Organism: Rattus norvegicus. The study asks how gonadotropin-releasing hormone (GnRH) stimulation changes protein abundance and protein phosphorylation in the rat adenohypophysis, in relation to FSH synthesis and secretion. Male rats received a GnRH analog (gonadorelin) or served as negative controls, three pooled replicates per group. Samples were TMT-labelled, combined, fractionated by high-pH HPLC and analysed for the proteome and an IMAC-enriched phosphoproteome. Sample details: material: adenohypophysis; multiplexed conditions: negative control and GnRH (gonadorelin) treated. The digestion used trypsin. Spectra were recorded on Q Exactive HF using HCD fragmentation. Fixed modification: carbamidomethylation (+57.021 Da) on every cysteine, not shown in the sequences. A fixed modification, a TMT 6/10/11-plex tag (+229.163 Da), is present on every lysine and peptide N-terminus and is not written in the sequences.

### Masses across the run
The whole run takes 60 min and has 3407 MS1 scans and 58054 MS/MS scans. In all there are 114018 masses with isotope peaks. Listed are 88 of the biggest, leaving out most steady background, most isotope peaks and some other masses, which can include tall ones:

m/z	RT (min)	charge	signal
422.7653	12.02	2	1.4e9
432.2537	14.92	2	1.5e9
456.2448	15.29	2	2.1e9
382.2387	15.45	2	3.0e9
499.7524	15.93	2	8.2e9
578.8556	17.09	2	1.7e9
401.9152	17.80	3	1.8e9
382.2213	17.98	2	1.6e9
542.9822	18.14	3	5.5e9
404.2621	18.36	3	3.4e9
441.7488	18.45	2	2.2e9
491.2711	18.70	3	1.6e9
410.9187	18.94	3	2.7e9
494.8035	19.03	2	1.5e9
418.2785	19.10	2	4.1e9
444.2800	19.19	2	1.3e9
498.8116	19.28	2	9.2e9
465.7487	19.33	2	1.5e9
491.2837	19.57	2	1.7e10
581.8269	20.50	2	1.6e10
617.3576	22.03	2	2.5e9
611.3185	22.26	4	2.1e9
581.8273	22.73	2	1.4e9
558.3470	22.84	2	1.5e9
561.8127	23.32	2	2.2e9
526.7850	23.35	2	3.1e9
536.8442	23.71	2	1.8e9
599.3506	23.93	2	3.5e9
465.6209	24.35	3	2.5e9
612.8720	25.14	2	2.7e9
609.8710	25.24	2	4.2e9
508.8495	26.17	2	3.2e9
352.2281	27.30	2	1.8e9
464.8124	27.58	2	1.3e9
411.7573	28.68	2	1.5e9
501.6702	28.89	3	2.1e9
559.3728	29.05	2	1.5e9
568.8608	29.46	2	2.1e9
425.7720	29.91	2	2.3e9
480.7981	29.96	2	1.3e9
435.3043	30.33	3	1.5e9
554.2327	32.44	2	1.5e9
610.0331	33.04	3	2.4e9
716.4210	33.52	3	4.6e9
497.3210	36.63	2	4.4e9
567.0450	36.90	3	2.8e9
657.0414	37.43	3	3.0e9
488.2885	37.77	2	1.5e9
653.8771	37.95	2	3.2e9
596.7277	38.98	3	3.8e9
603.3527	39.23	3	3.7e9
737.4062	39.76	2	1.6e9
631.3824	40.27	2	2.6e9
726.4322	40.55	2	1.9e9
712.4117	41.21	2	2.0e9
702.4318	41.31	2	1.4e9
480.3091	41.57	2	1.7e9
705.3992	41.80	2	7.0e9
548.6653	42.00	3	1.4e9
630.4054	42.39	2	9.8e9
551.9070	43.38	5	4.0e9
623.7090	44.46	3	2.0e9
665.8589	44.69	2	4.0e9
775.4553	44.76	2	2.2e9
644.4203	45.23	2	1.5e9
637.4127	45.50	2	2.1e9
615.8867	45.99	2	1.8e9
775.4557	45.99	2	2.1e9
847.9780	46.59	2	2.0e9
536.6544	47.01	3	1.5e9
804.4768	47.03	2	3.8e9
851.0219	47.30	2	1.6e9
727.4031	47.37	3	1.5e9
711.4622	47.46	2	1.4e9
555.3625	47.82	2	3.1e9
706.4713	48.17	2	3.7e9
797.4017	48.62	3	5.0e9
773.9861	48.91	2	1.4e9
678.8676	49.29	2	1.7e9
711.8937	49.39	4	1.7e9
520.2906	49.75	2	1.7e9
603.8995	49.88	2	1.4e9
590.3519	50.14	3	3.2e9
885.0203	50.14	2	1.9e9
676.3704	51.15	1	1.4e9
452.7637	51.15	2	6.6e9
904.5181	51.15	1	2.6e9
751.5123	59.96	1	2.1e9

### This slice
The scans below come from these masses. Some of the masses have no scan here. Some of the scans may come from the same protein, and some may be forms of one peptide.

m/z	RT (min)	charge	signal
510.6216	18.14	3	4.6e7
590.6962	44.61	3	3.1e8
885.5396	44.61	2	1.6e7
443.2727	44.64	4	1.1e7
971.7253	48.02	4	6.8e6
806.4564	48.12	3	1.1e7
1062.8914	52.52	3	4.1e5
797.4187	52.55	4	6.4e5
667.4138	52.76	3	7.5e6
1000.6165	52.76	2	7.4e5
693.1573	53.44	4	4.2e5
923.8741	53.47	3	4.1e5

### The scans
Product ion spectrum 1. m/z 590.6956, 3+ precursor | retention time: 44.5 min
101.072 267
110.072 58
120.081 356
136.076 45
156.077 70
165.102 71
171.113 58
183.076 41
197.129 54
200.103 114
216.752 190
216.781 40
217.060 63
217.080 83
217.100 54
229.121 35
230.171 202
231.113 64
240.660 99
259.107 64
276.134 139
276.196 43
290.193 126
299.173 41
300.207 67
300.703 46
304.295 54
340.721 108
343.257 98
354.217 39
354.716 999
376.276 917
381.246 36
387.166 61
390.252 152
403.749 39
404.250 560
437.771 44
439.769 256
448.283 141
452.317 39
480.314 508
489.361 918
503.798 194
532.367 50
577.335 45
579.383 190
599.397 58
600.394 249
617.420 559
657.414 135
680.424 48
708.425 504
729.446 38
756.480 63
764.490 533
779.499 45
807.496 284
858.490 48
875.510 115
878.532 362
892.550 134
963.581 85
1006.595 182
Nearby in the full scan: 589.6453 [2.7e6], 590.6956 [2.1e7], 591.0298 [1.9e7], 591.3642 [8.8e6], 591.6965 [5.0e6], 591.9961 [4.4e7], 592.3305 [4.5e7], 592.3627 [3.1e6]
Matched peaks: {"y1": 376.276, "y2": 489.361, "y3": 617.420, "y4": 764.490, "y5": 892.550, "y6": 963.581, "b1": 343.257, "b2": 480.314, "b2++": 240.660, "b3": 579.383, "b3++": 290.193, "b4": 708.425, "b4++": 354.716, "b5": 807.496, "b5++": 404.250, "b6": 878.532, "b6++": 439.769, "b7": 1006.595, "b7++": 503.798, "b8++": 577.335, "y3-NH3": 600.394, "y3-NH3++": 300.703, "a2": 452.317, "a5": 779.499, "int. VA": 171.113, "int. AQ": 200.103, "int. VE": 229.121, "int. QF": 276.134, "int. VAQ": 299.173, "Imm-Q": 101.072, "Imm-H": 110.072, "Imm-F": 120.081, "whole tag": 230.171}
Best match: LHVEVAQFQLK
Confidence in the match: 99%
Lower-ranked matches: none

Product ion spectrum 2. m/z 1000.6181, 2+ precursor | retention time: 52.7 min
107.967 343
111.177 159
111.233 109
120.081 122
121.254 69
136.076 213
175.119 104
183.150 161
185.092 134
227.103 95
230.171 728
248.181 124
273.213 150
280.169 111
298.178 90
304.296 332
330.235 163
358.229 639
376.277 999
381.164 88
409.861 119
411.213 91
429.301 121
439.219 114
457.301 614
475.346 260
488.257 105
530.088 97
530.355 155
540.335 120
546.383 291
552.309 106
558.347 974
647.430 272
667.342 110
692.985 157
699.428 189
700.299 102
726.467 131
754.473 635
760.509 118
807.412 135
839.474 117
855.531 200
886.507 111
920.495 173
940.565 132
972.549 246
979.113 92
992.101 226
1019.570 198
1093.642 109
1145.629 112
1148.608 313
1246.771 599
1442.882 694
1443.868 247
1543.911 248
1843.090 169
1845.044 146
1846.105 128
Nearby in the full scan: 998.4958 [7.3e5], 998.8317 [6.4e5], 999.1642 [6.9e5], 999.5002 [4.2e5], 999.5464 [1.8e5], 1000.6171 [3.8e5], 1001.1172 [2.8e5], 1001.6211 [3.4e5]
Matched peaks: {"y1": 376.277, "y2": 475.346, "y3": 546.383, "y4": 647.430, "y5": 760.509, "y9": 1246.771, "y11": 1442.882, "y12": 1543.911, "b1": 358.229, "b2": 457.301, "b3": 558.347, "b5": 754.473, "b8": 1093.642, "b3-H2O": 540.335, "a1": 330.235, "a2": 429.301, "a3": 530.355, "prec-NH3++": 992.101, "int. PE": 227.103, "int. VTP-H2O": 280.169, "int. VTP": 298.178, "Imm-F": 120.081, "whole tag": 230.171}
Best match: QVTPVPELFLTAVK
Confidence in the match: 99%
Lower-ranked matches: none

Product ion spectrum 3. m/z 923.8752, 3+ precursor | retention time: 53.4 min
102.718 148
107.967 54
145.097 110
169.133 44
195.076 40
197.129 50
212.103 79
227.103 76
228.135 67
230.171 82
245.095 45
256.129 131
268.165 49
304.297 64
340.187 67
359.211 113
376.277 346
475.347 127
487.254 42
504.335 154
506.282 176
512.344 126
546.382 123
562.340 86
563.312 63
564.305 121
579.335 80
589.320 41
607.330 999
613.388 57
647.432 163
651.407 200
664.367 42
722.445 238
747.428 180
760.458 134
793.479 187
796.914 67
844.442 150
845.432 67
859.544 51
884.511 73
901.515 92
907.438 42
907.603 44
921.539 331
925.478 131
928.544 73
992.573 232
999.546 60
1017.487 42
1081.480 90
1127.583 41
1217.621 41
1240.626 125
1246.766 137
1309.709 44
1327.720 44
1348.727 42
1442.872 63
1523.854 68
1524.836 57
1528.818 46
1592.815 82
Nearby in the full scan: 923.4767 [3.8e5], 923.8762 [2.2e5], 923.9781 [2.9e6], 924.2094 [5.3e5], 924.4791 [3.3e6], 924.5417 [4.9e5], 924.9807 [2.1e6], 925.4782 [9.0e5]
Relative to scan 2, this peptide measures about 769.38 Da heavier. Recurring here: that scan's y1, y2, y3, y4, y9 and y11. Moved by the same mass: that scan's b3 to 1327.720 (b10 here), b5 to 1523.854 (b12 here).
Matched peaks: {"y1": 376.277, "y2": 475.347, "y3": 546.382, "y4": 647.432, "y9": 1246.766, "y11": 1442.872, "b6": 884.511, "b7": 999.546, "b8": 1127.583, "b8++": 564.305, "b10": 1327.720, "b10++": 664.367, "b12": 1523.854, "b10-H2O": 1309.709, "int. PEL": 340.187, "int. PELF": 487.254, "whole tag": 230.171}
Best match: IHGFTVN[Deamidated]QVTPVPELFLTAVK
Confidence in the match: 85%
Lower-ranked matches: none

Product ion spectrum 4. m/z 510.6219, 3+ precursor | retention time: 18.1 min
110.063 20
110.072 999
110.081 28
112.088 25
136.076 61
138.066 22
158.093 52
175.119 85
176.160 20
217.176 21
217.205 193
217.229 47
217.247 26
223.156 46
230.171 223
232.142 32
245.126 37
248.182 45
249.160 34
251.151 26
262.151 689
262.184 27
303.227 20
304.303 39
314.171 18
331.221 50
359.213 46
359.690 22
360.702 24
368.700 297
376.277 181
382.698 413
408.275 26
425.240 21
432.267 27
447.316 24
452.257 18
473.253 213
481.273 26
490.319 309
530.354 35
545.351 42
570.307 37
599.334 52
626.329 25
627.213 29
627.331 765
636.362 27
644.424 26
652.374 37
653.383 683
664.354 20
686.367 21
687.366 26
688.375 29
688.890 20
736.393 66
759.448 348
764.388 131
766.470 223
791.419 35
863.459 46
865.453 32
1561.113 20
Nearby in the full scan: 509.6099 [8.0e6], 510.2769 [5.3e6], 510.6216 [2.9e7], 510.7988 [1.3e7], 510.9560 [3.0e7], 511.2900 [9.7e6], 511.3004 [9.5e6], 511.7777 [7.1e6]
Matched peaks: {"y1": 376.277, "y2": 490.319, "y3": 653.383, "y4": 766.470, "b1": 359.213, "b2": 473.253, "b3": 570.307, "b4": 627.331, "b5": 764.388, "b5++": 382.698, "y3-NH3": 636.362, "a1": 331.221, "a4": 599.334, "a5": 736.393, "int. HI-CO": 223.156, "int. HI": 251.151, "Imm-H": 110.072, "Imm-Y": 136.076, "whole tag": 230.171}
Best match: ENPGHIYNK
Confidence in the match: 99%
Lower-ranked matches: none

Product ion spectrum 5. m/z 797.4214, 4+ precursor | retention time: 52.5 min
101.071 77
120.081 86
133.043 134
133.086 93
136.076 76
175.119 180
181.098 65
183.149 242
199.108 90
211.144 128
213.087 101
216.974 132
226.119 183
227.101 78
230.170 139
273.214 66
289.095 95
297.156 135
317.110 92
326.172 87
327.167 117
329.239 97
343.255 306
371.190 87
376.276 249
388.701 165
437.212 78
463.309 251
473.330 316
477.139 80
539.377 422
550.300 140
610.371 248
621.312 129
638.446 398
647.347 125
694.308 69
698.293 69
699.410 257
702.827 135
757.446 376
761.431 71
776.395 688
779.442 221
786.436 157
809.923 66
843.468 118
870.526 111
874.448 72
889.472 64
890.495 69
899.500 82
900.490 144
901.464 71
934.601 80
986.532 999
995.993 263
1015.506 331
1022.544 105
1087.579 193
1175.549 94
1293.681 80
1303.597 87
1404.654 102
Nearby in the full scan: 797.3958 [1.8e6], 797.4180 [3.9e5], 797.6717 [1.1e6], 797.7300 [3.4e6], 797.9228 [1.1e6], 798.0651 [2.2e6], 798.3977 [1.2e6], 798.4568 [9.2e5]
Matched peaks: {"y1": 376.276, "y2": 463.309, "y3": 610.371, "y4": 757.446, "y5": 870.526, "b6": 899.500, "b9": 1293.681, "b9++": 647.347, "b12++": 809.923, "b13++": 874.448, "b16++": 995.993, "y12-NH3++": 776.395, "b14-NH3++": 901.464, "int. PVE": 326.172, "int. PTQ": 327.167, "Imm-Q": 101.071, "Imm-F": 120.081, "whole tag": 230.170}
Best match: DNDVLLHWAPVEEAGDPTQIFFSK
Confidence in the match: 90%
Lower-ranked matches: none

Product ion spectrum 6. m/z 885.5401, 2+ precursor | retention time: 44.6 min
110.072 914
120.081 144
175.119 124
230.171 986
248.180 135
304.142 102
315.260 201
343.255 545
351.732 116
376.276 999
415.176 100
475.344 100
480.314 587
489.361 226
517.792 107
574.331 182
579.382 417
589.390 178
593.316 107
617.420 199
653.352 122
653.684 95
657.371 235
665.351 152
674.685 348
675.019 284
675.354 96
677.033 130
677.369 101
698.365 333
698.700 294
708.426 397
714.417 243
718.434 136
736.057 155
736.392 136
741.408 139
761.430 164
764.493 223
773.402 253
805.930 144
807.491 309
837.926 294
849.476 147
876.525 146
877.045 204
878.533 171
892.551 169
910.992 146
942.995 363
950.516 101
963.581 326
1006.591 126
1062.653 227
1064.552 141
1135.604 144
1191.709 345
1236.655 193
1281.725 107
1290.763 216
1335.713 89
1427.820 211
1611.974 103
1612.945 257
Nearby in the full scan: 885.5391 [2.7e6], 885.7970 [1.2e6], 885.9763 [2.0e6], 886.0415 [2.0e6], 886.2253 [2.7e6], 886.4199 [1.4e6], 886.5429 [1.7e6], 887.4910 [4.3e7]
Same neutral mass as scan 1, in a different charge state and at about the same time. Recurring here: scan 1's b6, b7, y1, y2, y3, y4, y5 and y6.
Matched peaks: {"y1": 376.276, "y2": 489.361, "y3": 617.420, "y4": 764.493, "y5": 892.551, "y6": 963.581, "y7": 1062.653, "y9": 1290.763, "y10": 1427.820, "y10++": 714.417, "b1": 343.255, "b2": 480.314, "b3": 579.382, "b4": 708.426, "b5": 807.491, "b6": 878.533, "b7": 1006.591, "b9": 1281.725, "a1": 315.260, "Imm-H": 110.072, "Imm-F": 120.081, "whole tag": 230.171}
Best match: LHVEVAQFQLK
Confidence in the match: 99%
Lower-ranked matches: none

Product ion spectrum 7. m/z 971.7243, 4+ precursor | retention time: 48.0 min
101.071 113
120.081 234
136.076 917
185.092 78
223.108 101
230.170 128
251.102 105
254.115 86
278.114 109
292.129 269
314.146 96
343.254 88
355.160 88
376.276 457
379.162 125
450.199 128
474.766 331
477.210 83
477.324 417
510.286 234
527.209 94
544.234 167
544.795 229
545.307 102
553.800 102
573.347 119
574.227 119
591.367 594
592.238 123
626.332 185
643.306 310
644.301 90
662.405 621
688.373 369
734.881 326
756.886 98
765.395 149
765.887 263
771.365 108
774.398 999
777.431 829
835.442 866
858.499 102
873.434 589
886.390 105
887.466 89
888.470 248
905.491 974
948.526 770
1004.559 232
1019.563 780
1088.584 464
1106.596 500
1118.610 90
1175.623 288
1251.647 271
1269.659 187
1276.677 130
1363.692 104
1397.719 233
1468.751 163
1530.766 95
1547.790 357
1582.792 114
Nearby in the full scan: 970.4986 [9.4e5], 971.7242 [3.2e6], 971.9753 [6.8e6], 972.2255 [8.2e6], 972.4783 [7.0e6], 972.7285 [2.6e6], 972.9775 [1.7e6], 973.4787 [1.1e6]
Matched peaks: {"y1": 376.276, "y2": 477.324, "y3": 591.367, "y4": 662.405, "y5": 777.431, "y6": 905.491, "y7": 1004.559, "y8": 1118.610, "y9": 1175.623, "y10": 1276.677, "y11": 1363.692, "y13": 1547.790, "y13++": 774.398, "b1": 343.254, "b3": 573.347, "b4": 688.373, "b5": 835.442, "b6": 948.526, "b7": 1019.563, "b8": 1106.596, "b9": 1269.659, "b10": 1397.719, "b11": 1468.751, "b12": 1582.792, "y6-NH3": 888.470, "y13-NH3": 1530.766, "y13-H2O++": 765.395, "y13-NH3++": 765.887, "b8-H2O": 1088.584, "b9-H2O": 1251.647, "int. PS": 185.092, "int. SY-CO": 223.108, "int. SY": 251.102, "int. NY": 278.114, "int. YQ": 292.129, "int. QAN": 314.146, "int. SYQ": 379.162, "int. ASYQ": 450.199, "int. YQAN": 477.210, "int. PSSTGN": 544.234, "Imm-Q": 101.071, "Imm-F": 120.081, "Imm-Y": 136.076, "whole tag": 230.170}
Best match: ITEDFIASYQANYGFSGDGAPSSTGNVQDANTK
Confidence in the match: 99%
Lower-ranked matches: none

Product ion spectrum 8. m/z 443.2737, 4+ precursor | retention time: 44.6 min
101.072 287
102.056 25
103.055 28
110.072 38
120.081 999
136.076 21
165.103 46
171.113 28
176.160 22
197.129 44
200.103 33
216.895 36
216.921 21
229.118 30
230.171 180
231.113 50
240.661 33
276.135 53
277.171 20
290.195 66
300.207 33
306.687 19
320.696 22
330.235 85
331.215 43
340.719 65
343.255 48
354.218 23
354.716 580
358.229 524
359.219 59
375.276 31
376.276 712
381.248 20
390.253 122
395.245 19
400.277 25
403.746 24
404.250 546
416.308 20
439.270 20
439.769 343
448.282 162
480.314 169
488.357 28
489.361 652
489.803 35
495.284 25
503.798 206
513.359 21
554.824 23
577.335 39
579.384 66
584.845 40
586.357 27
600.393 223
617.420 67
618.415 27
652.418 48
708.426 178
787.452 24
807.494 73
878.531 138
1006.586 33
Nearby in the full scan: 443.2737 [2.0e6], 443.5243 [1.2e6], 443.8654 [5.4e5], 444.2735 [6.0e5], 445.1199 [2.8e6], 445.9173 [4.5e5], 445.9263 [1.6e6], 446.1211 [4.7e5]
Same neutral mass as scan 6, in a different charge state and at about the same time. Recurring here: scan 6's b3, b4, b5, b6, b7, y1, y2 and y3.
Matched peaks: {"y1": 376.276, "y2": 489.361, "y3": 617.420, "b1": 343.255, "b2": 480.314, "b2++": 240.661, "b3": 579.384, "b3++": 290.195, "b4": 708.426, "b4++": 354.716, "b5": 807.494, "b5++": 404.250, "b6": 878.531, "b6++": 439.769, "b7": 1006.586, "b7++": 503.798, "b8++": 577.335, "y3-NH3": 600.393, "b5-H2O++": 395.245, "b7-NH3++": 495.284, "int. VA": 171.113, "int. AQ": 200.103, "int. VE": 229.118, "int. QF": 276.135, "Imm-Q": 101.072, "Imm-E": 102.056, "Imm-H": 110.072, "Imm-F": 120.081, "whole tag": 230.171}
Best match: LHVEVAQFQLK
Confidence in the match: 99%
Lower-ranked matches: none

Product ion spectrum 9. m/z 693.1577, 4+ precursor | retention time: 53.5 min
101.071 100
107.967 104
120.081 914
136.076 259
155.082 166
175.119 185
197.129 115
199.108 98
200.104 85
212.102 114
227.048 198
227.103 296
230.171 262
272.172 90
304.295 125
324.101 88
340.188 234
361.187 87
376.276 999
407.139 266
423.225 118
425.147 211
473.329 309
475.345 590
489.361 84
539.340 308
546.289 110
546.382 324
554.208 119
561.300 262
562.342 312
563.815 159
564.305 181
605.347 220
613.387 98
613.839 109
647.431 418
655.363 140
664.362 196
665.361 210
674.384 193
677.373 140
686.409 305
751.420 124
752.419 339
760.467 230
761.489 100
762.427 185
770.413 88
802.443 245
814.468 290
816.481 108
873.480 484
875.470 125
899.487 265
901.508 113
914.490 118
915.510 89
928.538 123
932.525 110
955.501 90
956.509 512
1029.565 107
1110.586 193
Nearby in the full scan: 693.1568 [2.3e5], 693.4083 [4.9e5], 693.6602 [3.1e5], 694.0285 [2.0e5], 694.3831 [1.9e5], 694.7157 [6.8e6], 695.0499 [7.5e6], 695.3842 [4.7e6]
Same neutral mass as scan 3, in a different charge state and at about the same time. Recurring here: that scan's b8++, b10++, y1, y2, y3 and y4.
Matched peaks: {"y1": 376.276, "y2": 475.345, "y3": 546.382, "y4": 647.431, "b8++": 564.305, "b9++": 613.839, "b10++": 664.362, "b12++": 762.427, "b14++": 875.470, "b8-NH3": 1110.586, "b10-H2O++": 655.363, "b13-NH3++": 802.443, "int. PEL": 340.188, "int. PVPE": 423.225, "Imm-Q": 101.071, "Imm-F": 120.081, "whole tag": 230.171}
Best match: IHGFTVN[Deamidated]QVTPVPELFLTAVK
Confidence in the match: 70%
Lower-ranked matches: IHGFTVNQ[Deamidated]VTPVPELFLTAVK, probability 10%

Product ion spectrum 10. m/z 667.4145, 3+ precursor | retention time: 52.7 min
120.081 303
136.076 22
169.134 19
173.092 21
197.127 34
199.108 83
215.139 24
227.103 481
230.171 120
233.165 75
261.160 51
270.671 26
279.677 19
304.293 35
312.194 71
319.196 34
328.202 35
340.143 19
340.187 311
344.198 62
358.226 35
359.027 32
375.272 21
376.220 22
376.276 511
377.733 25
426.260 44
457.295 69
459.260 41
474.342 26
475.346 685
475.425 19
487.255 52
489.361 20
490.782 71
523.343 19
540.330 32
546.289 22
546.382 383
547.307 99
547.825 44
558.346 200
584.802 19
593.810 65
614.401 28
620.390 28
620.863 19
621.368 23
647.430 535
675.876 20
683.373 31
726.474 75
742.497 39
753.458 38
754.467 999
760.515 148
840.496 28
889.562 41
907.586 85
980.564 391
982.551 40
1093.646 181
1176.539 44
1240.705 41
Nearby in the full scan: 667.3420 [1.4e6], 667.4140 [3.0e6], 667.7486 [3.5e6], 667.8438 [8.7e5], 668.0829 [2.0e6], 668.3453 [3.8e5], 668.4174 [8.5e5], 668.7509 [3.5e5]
Same neutral mass as scan 2, at another charge and at about the same time. Recurring here: that scan's b3, b5, b8, y1, y2, y3, y4 and y5.
Matched peaks: {"y1": 376.276, "y2": 475.346, "y3": 546.382, "y4": 647.430, "y5": 760.515, "y6": 907.586, "b1": 358.226, "b2": 457.295, "b3": 558.346, "b5": 754.467, "b7": 980.564, "b8": 1093.646, "b9": 1240.705, "y5-H2O": 742.497, "b3-H2O": 540.330, "a5": 726.474, "int. PV-CO": 169.134, "int. TA": 173.092, "int. PV": 197.127, "int. TP": 199.108, "int. LT": 215.139, "int. PE": 227.103, "int. LF-CO": 233.165, "int. LF": 261.160, "int. PEL": 340.187, "int. PELF": 487.255, "int. PVPELF": 683.373, "Imm-F": 120.081, "whole tag": 230.171}
Best match: QVTPVPELFLTAVK
Confidence in the match: 99%
Lower-ranked matches: none

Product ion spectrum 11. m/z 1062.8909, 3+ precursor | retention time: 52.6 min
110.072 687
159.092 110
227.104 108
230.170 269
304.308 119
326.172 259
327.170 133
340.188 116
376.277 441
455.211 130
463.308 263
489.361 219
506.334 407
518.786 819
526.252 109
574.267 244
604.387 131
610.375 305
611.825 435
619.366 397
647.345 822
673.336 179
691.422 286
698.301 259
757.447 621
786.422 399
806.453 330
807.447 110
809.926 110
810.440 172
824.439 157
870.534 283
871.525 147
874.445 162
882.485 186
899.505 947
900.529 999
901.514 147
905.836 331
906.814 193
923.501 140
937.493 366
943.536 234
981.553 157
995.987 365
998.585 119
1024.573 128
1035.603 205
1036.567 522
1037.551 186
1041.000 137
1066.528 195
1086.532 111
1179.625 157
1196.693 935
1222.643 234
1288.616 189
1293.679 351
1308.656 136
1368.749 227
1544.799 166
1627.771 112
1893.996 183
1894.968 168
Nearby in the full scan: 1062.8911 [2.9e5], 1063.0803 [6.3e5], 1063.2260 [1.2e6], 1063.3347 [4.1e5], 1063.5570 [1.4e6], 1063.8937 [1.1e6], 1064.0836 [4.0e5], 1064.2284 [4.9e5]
Same neutral mass as scan 5, in a different charge state and at about the same time. Shared peaks include that scan's b12++, b13++, b16++, y1, y2, y3, y4 and y5.
Matched peaks: {"y1": 376.277, "y2": 463.308, "y3": 610.375, "y4": 757.447, "y5": 870.534, "y6": 998.585, "y8": 1196.693, "y10": 1368.749, "y15": 1893.996, "b3": 574.267, "b4": 673.336, "b5": 786.422, "b6": 899.505, "b7": 1036.567, "b7++": 518.786, "b8": 1222.643, "b8++": 611.825, "b9": 1293.679, "b9++": 647.345, "b12++": 809.926, "b13++": 874.445, "b16++": 995.987, "y6-NH3": 981.553, "b6-NH3": 882.485, "b18-NH3++": 1086.532, "int. PVE": 326.172, "int. PTQ": 327.170, "int. PVEE": 455.211, "int. PVEEA": 526.252, "Imm-H": 110.072, "Imm-W": 159.092, "whole tag": 230.170}
Best match: DNDVLLHWAPVEEAGDPTQIFFSK
Confidence in the match: 99%
Lower-ranked matches: none

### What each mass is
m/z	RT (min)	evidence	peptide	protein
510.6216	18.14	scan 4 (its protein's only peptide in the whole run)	ENPGHIYNK	Tmem9b (rests on one peptide)
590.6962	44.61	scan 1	LHVEVAQFQLK	Htatsf1
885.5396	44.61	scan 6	LHVEVAQFQLK	Htatsf1
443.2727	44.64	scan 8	LHVEVAQFQLK	Htatsf1
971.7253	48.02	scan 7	ITEDFIASYQANYGFSGDGAPSSTGNVQDANTK	Htatsf1
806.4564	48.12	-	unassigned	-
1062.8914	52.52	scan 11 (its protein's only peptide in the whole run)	DNDVLLHWAPVEEAGDPTQIFFSK	Tbc1d17 (rests on one peptide)
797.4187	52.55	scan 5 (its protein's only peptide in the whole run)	DNDVLLHWAPVEEAGDPTQIFFSK	Tbc1d17 (rests on one peptide)
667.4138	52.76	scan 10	QVTPVPELFLTAVK	Pitrm1
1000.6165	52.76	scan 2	QVTPVPELFLTAVK	Pitrm1
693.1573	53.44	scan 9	IHGFTVN[Deamidated]QVTPVPELFLTAVK (uncertain)	Pitrm1, if the peptide is right
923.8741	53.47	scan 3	IHGFTVN[Deamidated]QVTPVPELFLTAVK	Pitrm1

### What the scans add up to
- Scans 1, 6, 7 and 8: 2 peptides of 17S U2 SnRNP complex component HTATSF1 (Htatsf1, A6KSQ2). These scans cover residues 63-95 and 211-221 of its 776 residues.
- Scans 2, 3 and 10: 2 peptides of Presequence protease, mitochondrial (Pitrm1, A0A0G2K6D5). These scans cover residues 45-65 of its 1035 residues. Scan 9 may belong here too.